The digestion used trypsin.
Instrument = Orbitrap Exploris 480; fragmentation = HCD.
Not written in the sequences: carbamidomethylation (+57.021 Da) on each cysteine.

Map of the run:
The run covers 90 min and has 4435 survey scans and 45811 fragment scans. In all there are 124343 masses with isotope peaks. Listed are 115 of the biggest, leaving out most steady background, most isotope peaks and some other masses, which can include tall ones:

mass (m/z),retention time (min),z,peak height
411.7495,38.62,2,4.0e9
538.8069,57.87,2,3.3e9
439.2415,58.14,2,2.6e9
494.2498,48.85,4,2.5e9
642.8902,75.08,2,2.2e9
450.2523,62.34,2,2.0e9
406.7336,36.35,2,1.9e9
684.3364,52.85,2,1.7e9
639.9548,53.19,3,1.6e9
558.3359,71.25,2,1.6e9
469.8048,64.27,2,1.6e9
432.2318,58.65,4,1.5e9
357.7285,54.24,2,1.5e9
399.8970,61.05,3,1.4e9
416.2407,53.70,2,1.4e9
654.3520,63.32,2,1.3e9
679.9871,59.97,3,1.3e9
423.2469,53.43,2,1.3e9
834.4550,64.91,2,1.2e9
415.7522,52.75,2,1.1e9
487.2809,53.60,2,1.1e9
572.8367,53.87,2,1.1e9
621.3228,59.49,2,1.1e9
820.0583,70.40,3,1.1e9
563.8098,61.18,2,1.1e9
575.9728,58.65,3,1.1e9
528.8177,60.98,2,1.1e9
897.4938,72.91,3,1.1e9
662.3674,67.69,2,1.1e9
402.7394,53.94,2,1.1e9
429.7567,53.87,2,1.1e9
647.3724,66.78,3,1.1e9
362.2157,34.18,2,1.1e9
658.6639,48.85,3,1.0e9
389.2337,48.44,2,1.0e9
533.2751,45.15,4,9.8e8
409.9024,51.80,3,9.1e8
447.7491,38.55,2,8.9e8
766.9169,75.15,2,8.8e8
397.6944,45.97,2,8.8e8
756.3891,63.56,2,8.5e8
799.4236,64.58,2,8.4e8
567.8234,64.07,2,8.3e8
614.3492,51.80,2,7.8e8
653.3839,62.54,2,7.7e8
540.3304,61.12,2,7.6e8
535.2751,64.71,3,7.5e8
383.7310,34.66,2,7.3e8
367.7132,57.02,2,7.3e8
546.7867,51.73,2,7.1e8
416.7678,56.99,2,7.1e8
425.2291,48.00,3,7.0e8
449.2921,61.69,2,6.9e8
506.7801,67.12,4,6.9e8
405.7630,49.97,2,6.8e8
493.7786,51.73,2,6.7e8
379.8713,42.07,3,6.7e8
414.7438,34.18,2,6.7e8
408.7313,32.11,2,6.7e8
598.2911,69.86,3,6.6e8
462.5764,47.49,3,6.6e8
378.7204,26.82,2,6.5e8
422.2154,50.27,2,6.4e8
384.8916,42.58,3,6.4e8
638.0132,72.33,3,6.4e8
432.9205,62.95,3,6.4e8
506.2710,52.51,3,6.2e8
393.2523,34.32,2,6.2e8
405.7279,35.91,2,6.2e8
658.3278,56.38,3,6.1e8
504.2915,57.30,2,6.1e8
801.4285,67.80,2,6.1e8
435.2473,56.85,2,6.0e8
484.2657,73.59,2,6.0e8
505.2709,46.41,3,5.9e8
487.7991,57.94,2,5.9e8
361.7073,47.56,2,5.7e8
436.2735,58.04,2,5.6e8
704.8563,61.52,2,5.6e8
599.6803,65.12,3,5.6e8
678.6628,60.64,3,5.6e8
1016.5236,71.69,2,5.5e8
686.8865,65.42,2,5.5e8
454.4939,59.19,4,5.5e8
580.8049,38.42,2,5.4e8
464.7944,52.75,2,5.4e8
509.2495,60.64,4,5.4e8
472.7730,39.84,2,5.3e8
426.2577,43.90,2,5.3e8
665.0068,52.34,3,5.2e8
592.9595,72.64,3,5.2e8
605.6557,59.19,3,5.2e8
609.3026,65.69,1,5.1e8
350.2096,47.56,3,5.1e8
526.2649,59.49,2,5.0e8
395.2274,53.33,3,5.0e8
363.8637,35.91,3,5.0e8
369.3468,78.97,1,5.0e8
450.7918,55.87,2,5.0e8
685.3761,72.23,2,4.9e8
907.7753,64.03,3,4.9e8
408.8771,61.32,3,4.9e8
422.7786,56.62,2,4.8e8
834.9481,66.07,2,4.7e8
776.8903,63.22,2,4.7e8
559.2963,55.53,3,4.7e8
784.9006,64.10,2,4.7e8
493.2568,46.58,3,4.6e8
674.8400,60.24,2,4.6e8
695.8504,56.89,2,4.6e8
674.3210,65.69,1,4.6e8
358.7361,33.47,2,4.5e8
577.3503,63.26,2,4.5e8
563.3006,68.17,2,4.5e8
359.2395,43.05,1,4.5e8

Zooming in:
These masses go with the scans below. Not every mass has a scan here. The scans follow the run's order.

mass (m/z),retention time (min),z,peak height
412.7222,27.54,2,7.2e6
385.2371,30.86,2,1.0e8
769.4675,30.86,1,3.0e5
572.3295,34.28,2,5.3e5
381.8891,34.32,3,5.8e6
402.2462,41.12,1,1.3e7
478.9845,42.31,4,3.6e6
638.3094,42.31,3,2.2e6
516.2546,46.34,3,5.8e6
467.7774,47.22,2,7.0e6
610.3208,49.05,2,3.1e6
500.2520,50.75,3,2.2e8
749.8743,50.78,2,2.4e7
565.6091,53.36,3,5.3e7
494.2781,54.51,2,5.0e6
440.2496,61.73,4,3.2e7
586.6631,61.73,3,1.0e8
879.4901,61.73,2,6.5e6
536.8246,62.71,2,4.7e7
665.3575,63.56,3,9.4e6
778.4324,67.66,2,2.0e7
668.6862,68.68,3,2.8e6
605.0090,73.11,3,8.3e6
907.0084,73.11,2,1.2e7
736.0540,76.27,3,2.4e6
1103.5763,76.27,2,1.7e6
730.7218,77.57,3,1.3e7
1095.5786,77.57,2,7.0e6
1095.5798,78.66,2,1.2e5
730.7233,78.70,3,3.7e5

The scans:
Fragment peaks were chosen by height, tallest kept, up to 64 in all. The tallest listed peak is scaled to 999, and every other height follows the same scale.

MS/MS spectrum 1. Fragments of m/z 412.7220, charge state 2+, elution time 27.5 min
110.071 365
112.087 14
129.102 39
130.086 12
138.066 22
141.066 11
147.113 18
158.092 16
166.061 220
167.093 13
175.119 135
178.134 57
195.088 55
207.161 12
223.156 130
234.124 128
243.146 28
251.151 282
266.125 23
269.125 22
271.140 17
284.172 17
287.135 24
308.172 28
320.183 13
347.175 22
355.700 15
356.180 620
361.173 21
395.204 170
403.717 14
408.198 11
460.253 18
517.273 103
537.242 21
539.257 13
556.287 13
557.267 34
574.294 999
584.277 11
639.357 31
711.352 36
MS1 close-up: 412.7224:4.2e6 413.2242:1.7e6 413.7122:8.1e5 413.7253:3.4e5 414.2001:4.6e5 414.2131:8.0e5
Annotated peaks: 175.119 (y1), 460.253 (y4), 517.273 (y5), 574.294 (y6), 711.352 (y7), 356.180 (y7^2), 251.151 (b2), 308.172 (b3), 158.092 (y1-NH3), 287.135 (y2-NH3), 556.287 (y6-H2O), 557.267 (y6-NH3), 347.175 (y7-H2O^2), 223.156 (a2), 403.717 (precursor-H2O^2), 167.093 (internal HG-CO), 195.088 (internal HG), 271.140 (internal GGGV), 110.071 (imm(H)), 112.087 (imm(R-NH3))
Sequence: LHGGGVER, probability 99%

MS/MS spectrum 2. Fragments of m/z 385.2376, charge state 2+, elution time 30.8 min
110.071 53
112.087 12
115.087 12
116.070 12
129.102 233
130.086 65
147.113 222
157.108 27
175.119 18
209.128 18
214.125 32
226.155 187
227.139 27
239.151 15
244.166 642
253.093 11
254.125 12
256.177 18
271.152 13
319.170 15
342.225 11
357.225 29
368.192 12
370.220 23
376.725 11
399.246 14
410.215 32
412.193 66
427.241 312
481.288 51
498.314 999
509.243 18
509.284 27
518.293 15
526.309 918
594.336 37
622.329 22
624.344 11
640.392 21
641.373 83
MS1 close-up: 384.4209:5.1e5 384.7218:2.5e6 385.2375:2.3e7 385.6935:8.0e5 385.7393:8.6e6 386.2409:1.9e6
Annotated peaks: 147.113 (y1), 244.166 (y2), 271.152 (b2), 370.220 (b3), 427.241 (b4), 214.125 (b4^2), 526.309 (b5), 129.102 (y1-H2O), 130.086 (y1-NH3), 226.155 (y2-H2O), 227.139 (y2-NH3), 254.125 (b2-NH3), 410.215 (b4-NH3), 509.284 (b5-NH3), 342.225 (a3), 399.246 (a4), 498.314 (a5), 376.725 (precursor-NH3^2), 112.087 (imm(R-NH3))
Sequence: RNVGVPK, probability 98%

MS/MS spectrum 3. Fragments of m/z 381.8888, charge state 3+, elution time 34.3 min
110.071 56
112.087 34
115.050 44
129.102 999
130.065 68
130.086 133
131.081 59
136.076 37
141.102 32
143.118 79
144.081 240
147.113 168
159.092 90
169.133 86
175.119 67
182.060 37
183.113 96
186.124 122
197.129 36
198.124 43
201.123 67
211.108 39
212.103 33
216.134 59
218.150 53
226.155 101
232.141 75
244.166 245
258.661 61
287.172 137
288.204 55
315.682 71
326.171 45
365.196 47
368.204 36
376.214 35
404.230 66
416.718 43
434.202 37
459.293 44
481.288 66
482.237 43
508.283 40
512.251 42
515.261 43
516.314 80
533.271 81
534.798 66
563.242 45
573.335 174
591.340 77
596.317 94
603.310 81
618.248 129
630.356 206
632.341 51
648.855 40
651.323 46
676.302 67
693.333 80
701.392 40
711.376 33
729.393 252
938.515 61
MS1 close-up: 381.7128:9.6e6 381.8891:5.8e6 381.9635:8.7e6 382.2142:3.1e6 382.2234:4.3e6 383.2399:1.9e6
Annotated peaks: 147.113 (y1), 218.150 (y2), 404.230 (y3), 533.271 (y4), 632.341 (y5), 729.393 (y6), 508.283 (y9^2), 287.172 (b3), 129.102 (y1-H2O), 130.086 (y1-NH3), 201.123 (y2-NH3), 515.261 (y4-H2O), 711.376 (y6-H2O), 376.214 (precursor-NH3^3), 326.171 (internal PVE), 512.251 (internal PVEW), 159.092 (imm(W))
Sequence: KTGKPVEWAK, probability 99%

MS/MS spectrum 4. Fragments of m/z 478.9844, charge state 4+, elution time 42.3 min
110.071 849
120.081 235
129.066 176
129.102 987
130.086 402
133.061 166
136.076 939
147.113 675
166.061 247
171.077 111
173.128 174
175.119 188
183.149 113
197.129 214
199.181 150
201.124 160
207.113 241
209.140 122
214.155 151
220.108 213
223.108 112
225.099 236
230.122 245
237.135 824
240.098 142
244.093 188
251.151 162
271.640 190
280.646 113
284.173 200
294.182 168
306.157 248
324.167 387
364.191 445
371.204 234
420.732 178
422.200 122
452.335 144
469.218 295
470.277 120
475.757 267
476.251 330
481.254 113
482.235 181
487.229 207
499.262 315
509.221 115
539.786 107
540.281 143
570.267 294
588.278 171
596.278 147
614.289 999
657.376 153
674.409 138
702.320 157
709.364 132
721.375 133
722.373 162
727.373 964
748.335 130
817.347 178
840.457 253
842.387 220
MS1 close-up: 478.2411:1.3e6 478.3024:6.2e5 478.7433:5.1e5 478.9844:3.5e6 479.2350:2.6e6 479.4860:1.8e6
Annotated peaks: 147.113 (y1), 284.173 (y2), 371.204 (y3), 499.262 (y4), 614.289 (y5), 727.373 (y6), 364.191 (y6^2), 840.457 (y7), 420.732 (y7^2), 237.135 (b2), 324.167 (b3), 487.229 (b4), 588.278 (b5), 702.320 (b6), 817.347 (b7), 129.102 (y1-H2O), 130.086 (y1-NH3), 481.254 (y4-H2O), 482.235 (y4-NH3), 596.278 (y5-H2O), 709.364 (y6-H2O), 475.757 (y8-H2O^2), 476.251 (y8-NH3^2), 539.786 (y9-H2O^2), 540.281 (y9-NH3^2), 306.157 (b3-H2O), 469.218 (b4-H2O), 570.267 (b5-H2O), 209.140 (a2), 225.099 (internal HS), 244.093 (internal DQ), 110.071 (imm(H)), 136.076 (imm(Y))
Sequence: VHSYTNDQQILDQSHK, probability 99%

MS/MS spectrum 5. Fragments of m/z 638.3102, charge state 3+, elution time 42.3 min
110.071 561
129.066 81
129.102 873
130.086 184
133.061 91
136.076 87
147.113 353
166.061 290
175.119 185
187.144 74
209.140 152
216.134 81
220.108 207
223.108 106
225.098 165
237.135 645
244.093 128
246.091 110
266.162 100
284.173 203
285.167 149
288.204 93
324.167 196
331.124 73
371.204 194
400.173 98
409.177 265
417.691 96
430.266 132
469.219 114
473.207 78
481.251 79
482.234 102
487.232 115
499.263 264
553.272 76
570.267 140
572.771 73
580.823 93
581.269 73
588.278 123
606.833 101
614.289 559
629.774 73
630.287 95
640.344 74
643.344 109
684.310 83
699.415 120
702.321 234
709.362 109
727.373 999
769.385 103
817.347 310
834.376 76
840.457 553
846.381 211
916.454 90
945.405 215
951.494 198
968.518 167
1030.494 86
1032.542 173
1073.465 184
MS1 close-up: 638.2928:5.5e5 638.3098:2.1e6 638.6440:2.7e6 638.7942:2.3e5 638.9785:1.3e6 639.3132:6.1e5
The same neutral mass as scan 4, in a different charge state and at about the same time. Shared peaks include scan 4's b7, y1, y2, y3, y4, y5, y6 and y7.
Annotated peaks: 147.113 (y1), 284.173 (y2), 371.204 (y3), 499.263 (y4), 614.289 (y5), 727.373 (y6), 840.457 (y7), 968.518 (y8), 237.135 (b2), 324.167 (b3), 487.232 (b4), 588.278 (b5), 702.321 (b6), 817.347 (b7), 409.177 (b7^2), 945.405 (b8), 473.207 (b8^2), 1073.465 (b9), 129.102 (y1-H2O), 130.086 (y1-NH3), 266.162 (y2-H2O), 481.251 (y4-H2O), 482.234 (y4-NH3), 709.362 (y6-H2O), 951.494 (y8-NH3), 469.219 (b4-H2O), 570.267 (b5-H2O), 684.310 (b6-H2O), 400.173 (b7-H2O^2), 209.140 (a2), 225.098 (internal HS), 244.093 (internal DQ), 331.124 (internal TND), 110.071 (imm(H)), 136.076 (imm(Y))
Sequence: VHSYTNDQQILDQSHK, probability 99%

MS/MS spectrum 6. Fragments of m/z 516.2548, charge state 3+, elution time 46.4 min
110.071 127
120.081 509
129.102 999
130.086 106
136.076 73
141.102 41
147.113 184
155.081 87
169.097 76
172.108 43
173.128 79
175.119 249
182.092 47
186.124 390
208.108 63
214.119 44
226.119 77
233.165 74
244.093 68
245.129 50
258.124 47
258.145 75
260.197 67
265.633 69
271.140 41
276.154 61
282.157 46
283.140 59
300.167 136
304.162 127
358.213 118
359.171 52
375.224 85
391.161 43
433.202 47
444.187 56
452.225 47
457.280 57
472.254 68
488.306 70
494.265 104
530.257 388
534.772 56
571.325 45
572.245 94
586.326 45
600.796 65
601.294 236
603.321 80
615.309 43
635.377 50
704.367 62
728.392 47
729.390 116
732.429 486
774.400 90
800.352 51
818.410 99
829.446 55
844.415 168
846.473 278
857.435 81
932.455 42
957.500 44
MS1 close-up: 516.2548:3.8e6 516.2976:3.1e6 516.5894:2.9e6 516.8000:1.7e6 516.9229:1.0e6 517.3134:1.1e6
Annotated peaks: 175.119 (y1), 304.162 (y2), 433.202 (y3), 530.257 (y4), 265.633 (y4^2), 601.294 (y5), 729.390 (y6), 844.415 (y7), 957.500 (y8), 600.796 (y10^2), 534.772 (y9-NH3^2), 182.092 (b2-H2O), 444.187 (b4-H2O), 572.245 (b5-H2O), 800.352 (b7-H2O), 172.108 (a2), 391.161 (internal FDQ), 120.081 (imm(F))
Sequence: QAFDQIDKAPEER, probability 99%

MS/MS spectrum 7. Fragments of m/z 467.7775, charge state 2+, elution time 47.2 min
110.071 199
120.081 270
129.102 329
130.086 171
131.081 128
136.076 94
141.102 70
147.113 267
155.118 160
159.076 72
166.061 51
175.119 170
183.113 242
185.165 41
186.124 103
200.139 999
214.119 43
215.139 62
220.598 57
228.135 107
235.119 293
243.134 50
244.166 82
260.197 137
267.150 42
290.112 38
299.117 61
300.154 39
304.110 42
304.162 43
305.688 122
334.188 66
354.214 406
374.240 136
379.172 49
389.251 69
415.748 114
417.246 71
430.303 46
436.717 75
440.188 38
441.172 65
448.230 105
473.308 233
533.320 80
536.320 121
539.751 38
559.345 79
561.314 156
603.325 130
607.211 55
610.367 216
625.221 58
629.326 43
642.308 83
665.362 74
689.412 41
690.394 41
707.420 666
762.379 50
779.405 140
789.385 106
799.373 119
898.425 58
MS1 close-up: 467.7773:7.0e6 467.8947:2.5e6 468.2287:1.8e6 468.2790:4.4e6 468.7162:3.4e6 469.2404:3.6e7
Annotated peaks: 147.113 (y1), 260.197 (y2), 374.240 (y3), 473.308 (y4), 610.367 (y5), 305.688 (y5^2), 707.420 (y6), 354.214 (y6^2), 228.135 (b2), 561.314 (b5), 129.102 (y1-H2O), 130.086 (y1-NH3), 690.394 (y6-NH3), 200.139 (a2), 533.320 (a5), 186.124 (internal VN-CO), 214.119 (internal VN), 235.119 (internal PH), 334.188 (internal PHV), 448.230 (internal PHVN), 110.071 (imm(H))
Sequence: NLPHVNLK, probability 99%

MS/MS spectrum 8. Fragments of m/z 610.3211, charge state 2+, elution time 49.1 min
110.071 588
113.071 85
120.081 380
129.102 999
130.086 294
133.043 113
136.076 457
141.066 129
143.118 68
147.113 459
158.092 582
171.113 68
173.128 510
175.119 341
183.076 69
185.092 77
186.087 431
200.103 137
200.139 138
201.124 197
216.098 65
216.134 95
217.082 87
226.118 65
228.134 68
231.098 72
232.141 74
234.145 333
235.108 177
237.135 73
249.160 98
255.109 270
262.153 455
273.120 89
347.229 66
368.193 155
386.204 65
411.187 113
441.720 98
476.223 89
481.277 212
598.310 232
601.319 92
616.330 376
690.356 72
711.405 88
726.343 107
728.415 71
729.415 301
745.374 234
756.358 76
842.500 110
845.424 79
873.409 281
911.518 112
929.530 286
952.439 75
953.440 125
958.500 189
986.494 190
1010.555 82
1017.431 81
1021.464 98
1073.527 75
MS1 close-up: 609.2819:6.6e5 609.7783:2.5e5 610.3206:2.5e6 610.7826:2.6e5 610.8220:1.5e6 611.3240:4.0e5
Annotated peaks: 147.113 (y1), 234.145 (y2), 347.229 (y3), 481.277 (y8^2), 726.343 (b6), 873.409 (b7), 986.494 (b8), 1073.527 (b9), 129.102 (y1-H2O), 130.086 (y1-NH3), 216.134 (y2-H2O), 231.098 (a2), 958.500 (a8), 601.319 (precursor-H2O^2), 120.081 (imm(F))
Sequence: EEPRDVFLSK, probability 80%

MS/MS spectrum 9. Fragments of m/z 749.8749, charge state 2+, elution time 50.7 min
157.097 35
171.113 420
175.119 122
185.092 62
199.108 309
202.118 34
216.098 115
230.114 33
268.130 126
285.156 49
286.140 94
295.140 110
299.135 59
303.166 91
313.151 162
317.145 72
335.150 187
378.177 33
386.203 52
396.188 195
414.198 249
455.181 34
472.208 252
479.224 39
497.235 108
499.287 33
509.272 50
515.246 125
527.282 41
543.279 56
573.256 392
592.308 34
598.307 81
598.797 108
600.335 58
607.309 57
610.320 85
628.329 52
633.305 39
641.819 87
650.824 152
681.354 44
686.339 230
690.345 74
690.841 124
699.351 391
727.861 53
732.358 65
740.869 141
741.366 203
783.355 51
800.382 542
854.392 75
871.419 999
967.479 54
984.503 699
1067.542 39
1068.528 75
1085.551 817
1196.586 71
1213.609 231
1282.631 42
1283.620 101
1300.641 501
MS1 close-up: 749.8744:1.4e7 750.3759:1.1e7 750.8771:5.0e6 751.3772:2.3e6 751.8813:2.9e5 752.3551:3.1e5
Annotated peaks: 175.119 (y1), 335.150 (y2), 472.208 (y3), 573.256 (y4), 686.339 (y5), 800.382 (y6), 871.419 (y7), 984.503 (y8), 1085.551 (y9), 543.279 (y9^2), 1213.609 (y10), 607.309 (y10^2), 1300.641 (y11), 650.824 (y11^2), 699.351 (y12^2), 199.108 (b2), 286.140 (b3), 414.198 (b4), 515.246 (b5), 628.329 (b6), 455.181 (y3-NH3), 783.355 (y6-NH3), 854.392 (y7-NH3), 967.479 (y8-NH3), 1067.542 (y9-H2O), 1068.528 (y9-NH3), 1196.586 (y10-NH3), 598.307 (y10-H2O^2), 598.797 (y10-NH3^2), 1282.631 (y11-H2O), 1283.620 (y11-NH3), 641.819 (y11-H2O^2), 690.345 (y12-H2O^2), 690.841 (y12-NH3^2), 268.130 (b3-H2O), 396.188 (b4-H2O), 497.235 (b5-H2O), 610.320 (b6-H2O), 681.354 (b7-H2O), 171.113 (a2), 386.203 (a4), 600.335 (a6), 740.869 (precursor-H2O^2), 741.366 (precursor-NH3^2), 157.097 (internal PS-CO), 185.092 (internal PS), 202.118 (internal QT-CO), 216.098 (internal SQ), 230.114 (internal QT), 295.140 (internal PSQ-H2O), 299.135 (internal SQT-H2O), 313.151 (internal PSQ), 317.145 (internal SQT), 527.282 (internal PSQTL)
Sequence: TPSQTLANLTHCR, probability 99%

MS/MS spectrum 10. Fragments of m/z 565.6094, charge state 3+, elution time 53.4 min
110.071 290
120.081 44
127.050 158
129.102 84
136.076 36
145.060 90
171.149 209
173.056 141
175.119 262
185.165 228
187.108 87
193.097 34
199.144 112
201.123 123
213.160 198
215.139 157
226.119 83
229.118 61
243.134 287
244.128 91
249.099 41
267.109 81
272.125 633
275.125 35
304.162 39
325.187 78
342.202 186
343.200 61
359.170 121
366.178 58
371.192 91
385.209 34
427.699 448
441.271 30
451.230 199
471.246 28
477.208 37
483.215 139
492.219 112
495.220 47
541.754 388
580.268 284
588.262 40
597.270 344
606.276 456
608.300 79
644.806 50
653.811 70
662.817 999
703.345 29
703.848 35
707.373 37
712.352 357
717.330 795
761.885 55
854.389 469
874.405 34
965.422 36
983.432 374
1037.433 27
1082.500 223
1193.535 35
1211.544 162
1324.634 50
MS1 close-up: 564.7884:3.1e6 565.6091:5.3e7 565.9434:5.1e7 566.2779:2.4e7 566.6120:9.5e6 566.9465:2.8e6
Annotated peaks: 175.119 (y1), 304.162 (y2), 451.230 (y3), 226.119 (y3^2), 580.268 (y4), 717.330 (y5), 359.170 (y5^2), 854.389 (y6), 427.699 (y6^2), 983.432 (y7), 492.219 (y7^2), 1082.500 (y8), 541.754 (y8^2), 1211.544 (y9), 606.276 (y9^2), 1324.634 (y10), 662.817 (y10^2), 712.352 (y11^2), 761.885 (y12^2), 173.056 (b2), 272.125 (b3), 371.192 (b4), 965.422 (y7-H2O), 483.215 (y7-H2O^2), 1193.535 (y9-H2O), 597.270 (y9-H2O^2), 653.811 (y10-H2O^2), 703.345 (y11-H2O^2), 145.060 (a2), 244.128 (a3), 343.200 (a4), 171.149 (internal VV-CO), 185.165 (internal VL-CO), 199.144 (internal VV), 201.123 (internal EV-CO), 213.160 (internal VL), 215.139 (internal LE-CO), 229.118 (internal EV), 243.134 (internal LE), 249.099 (internal EH-H2O), 267.109 (internal EH), 275.125 (internal HH), 342.202 (internal VLE), 366.178 (internal VEH), 441.271 (internal VVLE), 471.246 (internal LEVE), 495.220 (internal EVEH), 110.071 (imm(H)), 120.081 (imm(F)), 703.848 (y11-H2O^2+i)
Sequence: GDVVLEVEHHEFER, probability 99%

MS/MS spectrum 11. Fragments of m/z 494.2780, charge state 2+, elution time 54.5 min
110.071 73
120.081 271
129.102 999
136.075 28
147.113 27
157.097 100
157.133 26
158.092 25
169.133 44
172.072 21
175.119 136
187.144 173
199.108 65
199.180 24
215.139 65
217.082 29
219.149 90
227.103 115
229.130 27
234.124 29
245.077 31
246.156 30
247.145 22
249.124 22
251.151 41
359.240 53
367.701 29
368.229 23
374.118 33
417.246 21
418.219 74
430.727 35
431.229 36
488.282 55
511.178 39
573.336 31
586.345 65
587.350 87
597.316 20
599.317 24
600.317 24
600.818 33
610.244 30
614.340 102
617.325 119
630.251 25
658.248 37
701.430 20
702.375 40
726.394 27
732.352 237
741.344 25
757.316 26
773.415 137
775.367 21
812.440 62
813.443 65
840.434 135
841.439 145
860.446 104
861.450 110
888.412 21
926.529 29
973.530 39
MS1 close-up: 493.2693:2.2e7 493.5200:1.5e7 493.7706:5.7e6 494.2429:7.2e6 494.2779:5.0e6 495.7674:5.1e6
Annotated peaks: 175.119 (y1), 417.246 (y3), 773.415 (y6), 215.139 (b2), 813.443 (b7), 158.092 (y1-NH3), 187.144 (a2)
Sequence: TLEQVLER, probability 35%; or TLADALVER, probability 25%

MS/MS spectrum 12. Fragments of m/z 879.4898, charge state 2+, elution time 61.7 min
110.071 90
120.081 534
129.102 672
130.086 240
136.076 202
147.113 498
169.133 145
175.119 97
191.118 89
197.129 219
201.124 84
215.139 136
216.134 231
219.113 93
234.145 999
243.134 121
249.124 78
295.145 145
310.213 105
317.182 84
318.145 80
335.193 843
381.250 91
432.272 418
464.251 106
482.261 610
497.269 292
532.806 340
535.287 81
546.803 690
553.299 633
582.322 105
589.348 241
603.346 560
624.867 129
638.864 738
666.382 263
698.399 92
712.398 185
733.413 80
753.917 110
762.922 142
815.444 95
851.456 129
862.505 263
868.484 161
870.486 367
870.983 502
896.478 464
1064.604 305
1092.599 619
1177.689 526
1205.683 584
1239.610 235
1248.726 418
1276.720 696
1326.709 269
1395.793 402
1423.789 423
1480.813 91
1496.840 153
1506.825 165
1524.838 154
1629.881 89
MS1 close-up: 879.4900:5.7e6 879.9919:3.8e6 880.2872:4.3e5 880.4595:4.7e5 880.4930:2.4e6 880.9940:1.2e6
Annotated peaks: 147.113 (y1), 234.145 (y2), 335.193 (y3), 482.261 (y4), 553.299 (y5), 666.382 (y6), 862.505 (y8), 1326.709 (y12), 1629.881 (y14), 815.444 (y14^2), 432.272 (b3), 733.413 (b6), 896.478 (b7), 497.269 (b8^2), 1092.599 (b9), 546.803 (b9^2), 1205.683 (b10), 603.346 (b10^2), 1276.720 (b11), 638.864 (b11^2), 1423.789 (b12), 712.398 (b12^2), 1524.838 (b13), 762.922 (b13^2), 129.102 (y1-H2O), 130.086 (y1-NH3), 216.134 (y2-H2O), 317.182 (y3-H2O), 464.251 (y4-H2O), 535.287 (y5-H2O), 1506.825 (b13-H2O), 753.917 (b13-H2O^2), 868.484 (a7), 1064.604 (a9), 1177.689 (a10), 1248.726 (a11), 1395.793 (a12), 1496.840 (a13), 870.486 (precursor-H2O^2), 870.983 (precursor-NH3^2), 169.133 (internal PV-CO), 191.118 (internal AF-CO), 197.129 (internal PV), 219.113 (internal AF), 249.124 (internal FT), 310.213 (internal PVI), 318.145 (internal GYP), 381.250 (internal PVIA), 120.081 (imm(F)), 136.076 (imm(Y))
Sequence: KFRPFGYPVIAFTSK, probability 99%

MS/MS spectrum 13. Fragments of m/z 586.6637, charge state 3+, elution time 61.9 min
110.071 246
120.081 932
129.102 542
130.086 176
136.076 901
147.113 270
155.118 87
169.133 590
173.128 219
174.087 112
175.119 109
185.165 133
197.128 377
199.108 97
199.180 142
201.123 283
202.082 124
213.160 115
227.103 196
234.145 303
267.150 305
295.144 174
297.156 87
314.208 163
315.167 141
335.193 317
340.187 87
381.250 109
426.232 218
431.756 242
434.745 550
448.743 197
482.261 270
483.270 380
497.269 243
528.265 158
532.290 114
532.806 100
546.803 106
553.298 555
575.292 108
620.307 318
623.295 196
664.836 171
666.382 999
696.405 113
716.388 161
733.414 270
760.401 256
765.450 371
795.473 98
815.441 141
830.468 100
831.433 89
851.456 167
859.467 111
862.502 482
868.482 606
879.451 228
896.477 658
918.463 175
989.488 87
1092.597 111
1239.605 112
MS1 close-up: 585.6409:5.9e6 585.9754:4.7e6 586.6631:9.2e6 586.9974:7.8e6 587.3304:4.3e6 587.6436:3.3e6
The same neutral mass as scan 12, in a different charge state and at about the same time. Recurring here: that scan's y1, y2, y3, y4, y5, y6, y8 and y14^2.
Annotated peaks: 147.113 (y1), 234.145 (y2), 335.193 (y3), 482.261 (y4), 553.298 (y5), 666.382 (y6), 765.450 (y7), 862.502 (y8), 431.756 (y8^2), 815.441 (y14^2), 733.414 (b6), 896.477 (b7), 448.743 (b7^2), 497.269 (b8^2), 1092.597 (b9), 546.803 (b9^2), 129.102 (y1-H2O), 130.086 (y1-NH3), 716.388 (b6-NH3), 879.451 (b7-NH3), 868.482 (a7), 169.133 (internal PV-CO), 185.165 (internal VI-CO), 197.128 (internal PV), 213.160 (internal VI), 381.250 (internal PVIA), 120.081 (imm(F)), 136.076 (imm(Y))
Sequence: KFRPFGYPVIAFTSK, probability 99%

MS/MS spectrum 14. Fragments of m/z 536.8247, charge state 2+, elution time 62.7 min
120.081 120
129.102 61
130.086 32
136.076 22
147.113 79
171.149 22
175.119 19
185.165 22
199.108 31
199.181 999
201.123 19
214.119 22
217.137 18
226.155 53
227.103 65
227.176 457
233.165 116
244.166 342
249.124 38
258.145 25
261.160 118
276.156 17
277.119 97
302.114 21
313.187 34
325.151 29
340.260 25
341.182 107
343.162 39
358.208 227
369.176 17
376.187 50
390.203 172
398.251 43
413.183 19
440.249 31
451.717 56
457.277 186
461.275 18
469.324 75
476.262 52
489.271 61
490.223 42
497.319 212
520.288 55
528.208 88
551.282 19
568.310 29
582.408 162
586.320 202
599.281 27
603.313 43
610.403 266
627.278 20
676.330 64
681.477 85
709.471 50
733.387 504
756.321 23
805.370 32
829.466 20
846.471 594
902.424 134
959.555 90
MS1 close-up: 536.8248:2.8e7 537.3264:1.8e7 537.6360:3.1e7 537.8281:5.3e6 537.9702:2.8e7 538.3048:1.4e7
Annotated peaks: 147.113 (y1), 244.166 (y2), 358.208 (y3), 457.277 (y4), 586.320 (y5), 733.387 (y6), 846.471 (y7), 959.555 (y8), 227.176 (b2), 340.260 (b3), 129.102 (y1-H2O), 130.086 (y1-NH3), 226.155 (y2-H2O), 341.182 (y3-NH3), 440.249 (y4-NH3), 568.310 (y5-H2O), 199.181 (a2), 214.119 (internal VN), 233.165 (internal IF-CO), 249.124 (internal FE-CO), 261.160 (internal IF), 277.119 (internal FE), 325.151 (internal EVN-H2O), 343.162 (internal EVN), 376.187 (internal FEV), 390.203 (internal IFE), 489.271 (internal IFEV), 120.081 (imm(F))
Sequence: IIIFEVNPK, probability 99%
Probably co-isolated: RGIAVIVPEWDVEK, charge 3, m/z 537.64; its peaks: 276.156 (y2), 398.251 (b4), 497.319 (b5), 610.403 (b6), 676.330 (y5), 709.471 (b7), 805.370 (y6), 902.424 (y7)

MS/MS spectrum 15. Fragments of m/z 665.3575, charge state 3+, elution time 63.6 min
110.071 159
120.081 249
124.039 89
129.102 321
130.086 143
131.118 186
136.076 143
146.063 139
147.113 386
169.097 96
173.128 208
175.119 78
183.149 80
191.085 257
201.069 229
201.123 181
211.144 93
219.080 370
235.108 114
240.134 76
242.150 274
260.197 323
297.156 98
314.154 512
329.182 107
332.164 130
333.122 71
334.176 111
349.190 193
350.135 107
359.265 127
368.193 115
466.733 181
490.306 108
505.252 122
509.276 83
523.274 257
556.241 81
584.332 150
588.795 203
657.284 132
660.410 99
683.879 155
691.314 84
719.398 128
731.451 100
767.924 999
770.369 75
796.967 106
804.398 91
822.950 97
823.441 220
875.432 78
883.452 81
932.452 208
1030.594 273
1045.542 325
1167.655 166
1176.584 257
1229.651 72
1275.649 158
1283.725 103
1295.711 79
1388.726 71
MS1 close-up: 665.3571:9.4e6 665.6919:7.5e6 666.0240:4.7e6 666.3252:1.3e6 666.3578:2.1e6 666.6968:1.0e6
Annotated peaks: 147.113 (y1), 260.197 (y2), 359.265 (y3), 490.306 (y4), 660.410 (y6), 731.451 (y7), 1030.594 (y10), 1167.655 (y11), 584.332 (y11^2), 1295.711 (y13), 683.879 (y14^2), 719.398 (y15^2), 767.924 (y16^2), 219.080 (b2), 332.164 (b3), 129.102 (y1-H2O), 130.086 (y1-NH3), 822.950 (y17-H2O^2), 823.441 (y17-NH3^2), 201.069 (b2-H2O), 314.154 (b3-H2O), 191.085 (a2), 169.097 (internal PA), 173.128 (internal SL-CO), 201.123 (internal SL), 240.134 (internal PAA), 242.150 (internal LQ), 297.156 (internal QPA), 329.182 (internal SLQ), 368.193 (internal QPAA), 505.252 (internal PAAGAH), 110.071 (imm(H))
Sequence: MSLQPAAGAHGELAGIMVIK, probability 99%

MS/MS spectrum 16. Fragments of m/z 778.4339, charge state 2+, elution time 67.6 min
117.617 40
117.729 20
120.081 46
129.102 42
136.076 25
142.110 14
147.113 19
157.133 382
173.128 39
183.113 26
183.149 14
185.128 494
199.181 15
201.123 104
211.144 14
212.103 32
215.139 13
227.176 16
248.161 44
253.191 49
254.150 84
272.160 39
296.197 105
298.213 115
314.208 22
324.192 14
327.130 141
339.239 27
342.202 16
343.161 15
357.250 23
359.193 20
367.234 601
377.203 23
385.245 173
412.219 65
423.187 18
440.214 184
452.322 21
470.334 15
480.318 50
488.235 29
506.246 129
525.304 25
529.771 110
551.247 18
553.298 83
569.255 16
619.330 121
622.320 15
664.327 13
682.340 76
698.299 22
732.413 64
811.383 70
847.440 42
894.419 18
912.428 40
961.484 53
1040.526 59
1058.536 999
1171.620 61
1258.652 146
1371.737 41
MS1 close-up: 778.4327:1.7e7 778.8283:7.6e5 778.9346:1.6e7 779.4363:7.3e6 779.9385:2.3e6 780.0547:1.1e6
Annotated peaks: 147.113 (y1), 248.161 (y2), 377.203 (y3), 506.246 (y4), 619.330 (y5), 732.413 (y6), 847.440 (y7), 961.484 (y8), 1058.536 (y9), 529.771 (y9^2), 1171.620 (y10), 1258.652 (y11), 1371.737 (y12), 185.128 (b2), 298.213 (b3), 385.245 (b4), 129.102 (y1-H2O), 359.193 (y3-H2O), 488.235 (y4-H2O), 1040.526 (y9-H2O), 367.234 (b4-H2O), 480.318 (b5-H2O), 157.133 (a2), 357.250 (a4), 173.128 (internal IS-CO), 183.113 (internal IS-H2O), 183.149 (internal IP-CO), 199.181 (internal II-CO), 201.123 (internal IS), 211.144 (internal IP), 212.103 (internal PN), 227.176 (internal II), 296.197 (internal IIS-H2O), 314.208 (internal IIS), 327.130 (internal PND), 342.202 (internal DII), 343.161 (internal NDI), 412.219 (internal SIPN), 440.214 (internal IPND), 553.298 (internal PNDII), 682.340 (internal PNDIIE)
Sequence: AIISIPNDIIEETK, probability 99%

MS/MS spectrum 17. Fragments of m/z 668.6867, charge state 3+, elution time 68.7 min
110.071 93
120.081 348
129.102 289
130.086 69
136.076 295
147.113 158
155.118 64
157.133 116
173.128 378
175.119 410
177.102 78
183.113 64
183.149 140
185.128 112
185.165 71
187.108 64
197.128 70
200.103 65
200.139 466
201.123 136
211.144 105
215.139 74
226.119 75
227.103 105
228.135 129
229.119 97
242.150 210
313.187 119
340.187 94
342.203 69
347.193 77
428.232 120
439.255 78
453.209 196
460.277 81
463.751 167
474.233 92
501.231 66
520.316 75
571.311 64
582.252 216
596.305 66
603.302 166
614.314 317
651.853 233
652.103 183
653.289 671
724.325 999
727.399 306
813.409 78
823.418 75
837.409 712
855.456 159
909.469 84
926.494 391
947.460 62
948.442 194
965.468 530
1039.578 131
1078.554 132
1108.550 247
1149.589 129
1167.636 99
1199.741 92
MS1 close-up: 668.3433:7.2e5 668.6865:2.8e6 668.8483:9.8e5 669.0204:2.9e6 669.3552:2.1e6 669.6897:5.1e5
Annotated peaks: 175.119 (y1), 453.209 (y3), 582.252 (y4), 653.289 (y5), 724.325 (y6), 837.409 (y7), 965.468 (y8), 1078.554 (y9), 1149.589 (y10), 501.231 (b4), 614.314 (b5), 727.399 (b6), 855.456 (b7), 428.232 (b7^2), 926.494 (b8), 463.751 (b8^2), 1039.578 (b9), 1167.636 (b10), 947.460 (y8-H2O), 948.442 (y8-NH3), 474.233 (y8-H2O^2), 226.119 (b2-NH3), 596.305 (b5-H2O), 909.469 (b8-NH3), 157.133 (internal AL-CO), 185.128 (internal AL), 200.103 (internal QA), 242.150 (internal IQ), 313.187 (internal IQA), 136.076 (imm(Y))
Sequence: NKEELIQALQLAAEYDR, probability 99%

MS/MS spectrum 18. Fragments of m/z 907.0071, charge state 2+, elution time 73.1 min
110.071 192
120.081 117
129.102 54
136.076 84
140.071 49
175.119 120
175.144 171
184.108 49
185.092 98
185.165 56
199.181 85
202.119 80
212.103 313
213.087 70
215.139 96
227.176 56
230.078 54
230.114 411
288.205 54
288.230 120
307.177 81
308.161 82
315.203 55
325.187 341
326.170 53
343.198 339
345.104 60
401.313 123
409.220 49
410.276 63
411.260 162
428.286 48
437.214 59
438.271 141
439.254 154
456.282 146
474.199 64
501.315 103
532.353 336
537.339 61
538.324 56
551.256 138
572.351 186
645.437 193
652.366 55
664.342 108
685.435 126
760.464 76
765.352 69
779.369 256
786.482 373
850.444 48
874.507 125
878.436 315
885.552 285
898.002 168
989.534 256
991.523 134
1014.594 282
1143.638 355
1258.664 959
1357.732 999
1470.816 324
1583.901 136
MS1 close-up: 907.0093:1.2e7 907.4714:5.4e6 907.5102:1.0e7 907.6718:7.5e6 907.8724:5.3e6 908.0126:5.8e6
Annotated peaks: 175.119 (y1), 288.205 (y2), 501.315 (y4), 572.351 (y5), 685.435 (y6), 786.482 (y7), 885.552 (y8), 1014.594 (y9), 1143.638 (y10), 1258.664 (y11), 1357.732 (y12), 1470.816 (y13), 1583.901 (y14), 230.114 (b2), 343.198 (b3), 456.282 (b4), 212.103 (b2-H2O), 213.087 (b2-NH3), 325.187 (b3-H2O), 326.170 (b3-NH3), 438.271 (b4-H2O), 439.254 (b4-NH3), 537.339 (b5-H2O), 538.324 (b5-NH3), 652.366 (b6-H2O), 202.119 (a2), 315.203 (a3), 428.286 (a4), 898.002 (precursor-H2O^2), 199.181 (internal LI-CO), 215.139 (internal TL), 227.176 (internal LI)
Sequence: QTLIVDEEVTLANVLR, probability 99%

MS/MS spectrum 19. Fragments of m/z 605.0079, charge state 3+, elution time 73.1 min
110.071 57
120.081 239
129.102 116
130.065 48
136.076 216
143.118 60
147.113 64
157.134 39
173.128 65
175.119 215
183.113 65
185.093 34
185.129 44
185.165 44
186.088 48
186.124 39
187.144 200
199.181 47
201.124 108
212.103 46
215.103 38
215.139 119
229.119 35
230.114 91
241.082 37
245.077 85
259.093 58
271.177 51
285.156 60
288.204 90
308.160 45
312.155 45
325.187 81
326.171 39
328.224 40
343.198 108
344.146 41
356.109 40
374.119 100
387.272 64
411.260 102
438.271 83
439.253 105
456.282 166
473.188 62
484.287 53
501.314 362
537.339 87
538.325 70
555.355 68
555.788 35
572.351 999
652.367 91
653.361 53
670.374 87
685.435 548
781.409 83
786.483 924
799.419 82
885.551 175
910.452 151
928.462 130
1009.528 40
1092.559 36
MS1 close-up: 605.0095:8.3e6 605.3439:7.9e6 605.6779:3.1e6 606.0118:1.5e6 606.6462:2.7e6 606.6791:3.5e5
The same neutral mass as scan 18, in a different charge state and at about the same time. The peaks in common include that scan's b4, y1, y2, y4, y5, y6, y7 and y8.
Annotated peaks: 175.119 (y1), 288.204 (y2), 387.272 (y3), 501.314 (y4), 572.351 (y5), 685.435 (y6), 786.483 (y7), 885.551 (y8), 230.114 (b2), 343.198 (b3), 456.282 (b4), 555.355 (b5), 670.374 (b6), 799.419 (b7), 928.462 (b8), 271.177 (y2-NH3), 484.287 (y4-NH3), 212.103 (b2-H2O), 325.187 (b3-H2O), 326.171 (b3-NH3), 438.271 (b4-H2O), 439.253 (b4-NH3), 537.339 (b5-H2O), 538.325 (b5-NH3), 652.367 (b6-H2O), 781.409 (b7-H2O), 910.452 (b8-H2O), 1009.528 (b9-H2O), 157.134 (internal LA-CO), 173.128 (internal VT-CO), 183.113 (internal VT-H2O), 185.129 (internal LA), 186.088 (internal AN), 187.144 (internal TL-CO), 201.124 (internal VT), 215.103 (internal VD), 215.139 (internal TL), 229.119 (internal EV), 241.082 (internal EE-H2O), 245.077 (internal DE), 259.093 (internal EE), 285.156 (internal ANV), 328.224 (internal TLI), 344.146 (internal VDE), 356.109 (internal DEE-H2O), 374.119 (internal DEE), 473.188 (internal VDEE)
Sequence: QTLIVDEEVTLANVLR, probability 99%

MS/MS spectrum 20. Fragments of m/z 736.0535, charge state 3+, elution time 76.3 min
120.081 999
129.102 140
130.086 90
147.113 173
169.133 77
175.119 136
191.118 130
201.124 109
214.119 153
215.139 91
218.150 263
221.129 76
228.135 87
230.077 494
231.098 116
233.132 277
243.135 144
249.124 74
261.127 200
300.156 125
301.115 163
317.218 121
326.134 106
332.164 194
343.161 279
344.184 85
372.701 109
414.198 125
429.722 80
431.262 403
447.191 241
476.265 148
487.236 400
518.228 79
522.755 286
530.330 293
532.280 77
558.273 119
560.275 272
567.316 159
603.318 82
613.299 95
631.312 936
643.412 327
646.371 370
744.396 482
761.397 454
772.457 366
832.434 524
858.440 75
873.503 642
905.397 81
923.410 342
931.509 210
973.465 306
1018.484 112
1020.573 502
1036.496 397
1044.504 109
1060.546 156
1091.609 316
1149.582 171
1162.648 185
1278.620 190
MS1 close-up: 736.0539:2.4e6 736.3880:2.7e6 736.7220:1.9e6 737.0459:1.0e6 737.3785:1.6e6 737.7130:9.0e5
Annotated peaks: 147.113 (y1), 218.150 (y2), 317.218 (y3), 431.262 (y4), 530.330 (y5), 643.412 (y6), 772.457 (y7), 873.503 (y8), 1020.573 (y9), 1091.609 (y10), 1162.648 (y11), 261.127 (b2), 332.164 (b3), 447.191 (b4), 560.275 (b5), 631.312 (b6), 744.396 (b7), 858.440 (b8), 973.465 (b9), 1044.504 (b10), 129.102 (y1-H2O), 130.086 (y1-NH3), 201.124 (y2-NH3), 567.316 (b6-CH4SO), 613.299 (b6-H2O), 233.132 (a2), 532.280 (a5), 603.318 (a6), 214.119 (internal VN), 215.139 (internal EL-CO), 221.129 (internal FT-CO), 228.135 (internal IN), 230.077 (internal ND), 231.098 (internal TE), 243.135 (internal EL), 249.124 (internal FT), 301.115 (internal NDA), 343.161 (internal IND), 344.184 (internal TEL), 414.198 (internal AIND), 120.081 (imm(F))
Sequence: M(ox)LADLAINDAAAFTELVNVAK, probability 99%
Probably co-isolated: EGIEHLDEILEVADGLMVAR, charge 3, m/z 737.05; its peaks: 175.119 (y1), 300.156 (b3), 476.265 (y4), 646.371 (y6), 761.397 (y7), 832.434 (y8), 923.410 (b8), 931.509 (y9), 1036.496 (b9), 1060.546 (y10), 1149.582 (b10), 1278.620 (b11)

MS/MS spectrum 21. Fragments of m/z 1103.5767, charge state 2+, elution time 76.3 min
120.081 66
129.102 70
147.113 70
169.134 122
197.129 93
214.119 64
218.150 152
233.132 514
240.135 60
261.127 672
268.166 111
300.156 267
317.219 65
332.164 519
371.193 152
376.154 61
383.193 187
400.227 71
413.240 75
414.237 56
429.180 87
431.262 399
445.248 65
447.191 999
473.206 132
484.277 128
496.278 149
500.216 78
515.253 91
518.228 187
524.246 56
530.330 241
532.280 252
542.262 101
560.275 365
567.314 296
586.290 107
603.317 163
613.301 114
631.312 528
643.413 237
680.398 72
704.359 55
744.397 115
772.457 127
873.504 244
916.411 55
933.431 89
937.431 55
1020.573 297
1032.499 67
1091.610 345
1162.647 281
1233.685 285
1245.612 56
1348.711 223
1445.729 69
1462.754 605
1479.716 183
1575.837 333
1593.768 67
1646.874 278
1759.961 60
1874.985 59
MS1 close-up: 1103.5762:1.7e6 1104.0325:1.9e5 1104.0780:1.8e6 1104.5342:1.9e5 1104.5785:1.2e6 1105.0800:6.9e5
The same neutral mass as scan 20, in a different charge state and at about the same time. Recurring here: scan 20's y4, y5, y6, y7, y8, y9, y10 and y11.
Annotated peaks: 147.113 (y1), 218.150 (y2), 317.219 (y3), 431.262 (y4), 530.330 (y5), 643.413 (y6), 772.457 (y7), 873.504 (y8), 1020.573 (y9), 1091.610 (y10), 1162.647 (y11), 1233.685 (y12), 1348.711 (y13), 1462.754 (y14), 1575.837 (y15), 1646.874 (y16), 1759.961 (y17), 1874.985 (y18), 261.127 (b2), 332.164 (b3), 447.191 (b4), 560.275 (b5), 631.312 (b6), 744.397 (b7), 129.102 (y1-H2O), 414.237 (y4-NH3), 1445.729 (y14-NH3), 197.129 (b2-CH4SO), 268.166 (b3-CH4SO), 383.193 (b4-CH4SO), 429.180 (b4-H2O), 496.278 (b5-CH4SO), 542.262 (b5-H2O), 567.314 (b6-CH4SO), 613.301 (b6-H2O), 680.398 (b7-CH4SO), 233.132 (a2), 532.280 (a5), 603.317 (a6), 214.119 (internal VN), 300.156 (internal LAD), 371.193 (internal ADLA), 413.240 (internal LADL), 120.081 (imm(F))
Sequence: M(ox)LADLAINDAAAFTELVNVAK, probability 99%

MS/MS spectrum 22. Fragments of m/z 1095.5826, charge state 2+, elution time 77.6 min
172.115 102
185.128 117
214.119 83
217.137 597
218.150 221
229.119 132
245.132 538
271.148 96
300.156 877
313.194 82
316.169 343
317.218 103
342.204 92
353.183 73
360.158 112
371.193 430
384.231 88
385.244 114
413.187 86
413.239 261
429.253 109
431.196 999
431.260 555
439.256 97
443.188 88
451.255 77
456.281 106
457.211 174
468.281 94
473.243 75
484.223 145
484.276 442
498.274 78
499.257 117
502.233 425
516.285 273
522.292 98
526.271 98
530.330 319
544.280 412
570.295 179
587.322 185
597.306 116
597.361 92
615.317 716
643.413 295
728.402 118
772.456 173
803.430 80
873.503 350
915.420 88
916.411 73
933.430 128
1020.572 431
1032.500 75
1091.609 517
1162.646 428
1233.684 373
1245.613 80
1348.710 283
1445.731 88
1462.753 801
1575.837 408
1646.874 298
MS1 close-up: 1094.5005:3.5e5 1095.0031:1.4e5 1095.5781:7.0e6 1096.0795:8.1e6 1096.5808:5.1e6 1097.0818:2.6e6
Against scan 20, the neutral mass is about 15.99 Da lighter. Recurring here: that scan's y4, y5, y6, y7, y8, y9, y10 and y11. Shifted by that mass: scan 20's b2 to 245.132, b3 to 316.169, b4 to 431.196, b5 to 544.280, b6 to 615.317.
Annotated peaks: 218.150 (y2), 317.218 (y3), 431.260 (y4), 530.330 (y5), 643.413 (y6), 772.456 (y7), 873.503 (y8), 1020.572 (y9), 1091.609 (y10), 1162.646 (y11), 1233.684 (y12), 1348.710 (y13), 1462.753 (y14), 1575.837 (y15), 1646.874 (y16), 245.132 (b2), 316.169 (b3), 431.196 (b4), 544.280 (b5), 615.317 (b6), 728.402 (b7), 1445.731 (y14-NH3), 413.187 (b4-H2O), 526.271 (b5-H2O), 597.306 (b6-H2O), 217.137 (a2), 516.285 (a5), 587.322 (a6), 185.128 (internal LA), 214.119 (internal VN), 229.119 (internal DL), 300.156 (internal LAD), 342.204 (internal ELV), 371.193 (internal ADLA), 413.239 (internal LADL)
Sequence: MLADLAINDAAAFTELVNVAK, probability 99%

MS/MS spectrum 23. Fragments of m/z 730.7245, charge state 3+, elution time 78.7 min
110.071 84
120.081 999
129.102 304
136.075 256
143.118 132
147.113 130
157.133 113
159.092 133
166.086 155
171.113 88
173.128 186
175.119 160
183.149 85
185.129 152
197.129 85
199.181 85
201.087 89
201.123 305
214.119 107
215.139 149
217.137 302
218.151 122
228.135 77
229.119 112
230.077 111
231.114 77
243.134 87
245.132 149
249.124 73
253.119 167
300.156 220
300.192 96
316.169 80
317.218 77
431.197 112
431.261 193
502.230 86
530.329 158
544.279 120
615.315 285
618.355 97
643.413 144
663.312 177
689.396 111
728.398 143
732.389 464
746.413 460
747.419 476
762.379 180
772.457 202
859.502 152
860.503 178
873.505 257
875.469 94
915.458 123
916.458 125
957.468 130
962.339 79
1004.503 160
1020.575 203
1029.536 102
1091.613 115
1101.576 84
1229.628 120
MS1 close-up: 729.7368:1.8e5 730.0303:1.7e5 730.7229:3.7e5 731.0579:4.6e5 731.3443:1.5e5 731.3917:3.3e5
Same neutral mass as scan 22, in a different charge state. Recurring here: that scan's y3, y4, y5, y6, y7, y8, y9 and y10.
Annotated peaks: 147.113 (y1), 218.151 (y2), 317.218 (y3), 431.261 (y4), 530.329 (y5), 643.413 (y6), 772.457 (y7), 873.505 (y8), 1020.575 (y9), 1091.613 (y10), 245.132 (b2), 316.169 (b3), 431.197 (b4), 544.279 (b5), 615.315 (b6), 728.398 (b7), 957.468 (b9), 129.102 (y1-H2O), 201.123 (y2-NH3), 300.192 (y3-NH3), 217.137 (a2), 214.119 (internal AAA), 300.156 (internal LAD), 120.081 (imm(F))
Sequence: MLADLAINDAAAFTELVNVAK, probability 99%
Probably co-isolated: KNMVLAEELAEVLGATLAGTR, charge 3, m/z 729.40; its peaks: 175.119 (y1), 618.355 (y6), 689.396 (y7), 746.413 (y8), 859.502 (y9), 915.458 (b8)

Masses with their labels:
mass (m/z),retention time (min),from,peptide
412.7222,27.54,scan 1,LHGGGVER
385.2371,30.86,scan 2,RNVGVPK
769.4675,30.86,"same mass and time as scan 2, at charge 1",RNVGVPK
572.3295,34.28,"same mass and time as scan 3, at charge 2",KTGKPVEWAK
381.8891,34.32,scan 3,KTGKPVEWAK
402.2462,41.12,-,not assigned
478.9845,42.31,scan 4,VHSYTNDQQILDQSHK
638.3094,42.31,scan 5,VHSYTNDQQILDQSHK
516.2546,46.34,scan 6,QAFDQIDKAPEER
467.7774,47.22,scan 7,NLPHVNLK
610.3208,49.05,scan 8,EEPRDVFLSK (uncertain)
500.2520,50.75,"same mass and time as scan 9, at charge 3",TPSQTLANLTHCR
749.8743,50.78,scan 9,TPSQTLANLTHCR
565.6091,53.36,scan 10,GDVVLEVEHHEFER
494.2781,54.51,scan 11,TLEQVLER (only a guess)
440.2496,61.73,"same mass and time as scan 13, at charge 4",KFRPFGYPVIAFTSK
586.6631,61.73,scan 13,KFRPFGYPVIAFTSK
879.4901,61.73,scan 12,KFRPFGYPVIAFTSK
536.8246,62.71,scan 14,IIIFEVNPK
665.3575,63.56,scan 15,MSLQPAAGAHGELAGIMVIK
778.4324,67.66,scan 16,AIISIPNDIIEETK
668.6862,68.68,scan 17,NKEELIQALQLAAEYDR
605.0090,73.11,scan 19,QTLIVDEEVTLANVLR
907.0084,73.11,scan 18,QTLIVDEEVTLANVLR
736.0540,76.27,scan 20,M(ox)LADLAINDAAAFTELVNVAK
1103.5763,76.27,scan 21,M(ox)LADLAINDAAAFTELVNVAK
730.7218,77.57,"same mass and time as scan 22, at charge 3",MLADLAINDAAAFTELVNVAK
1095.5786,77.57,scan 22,MLADLAINDAAAFTELVNVAK
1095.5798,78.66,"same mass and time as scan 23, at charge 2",MLADLAINDAAAFTELVNVAK
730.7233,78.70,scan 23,MLADLAINDAAAFTELVNVAK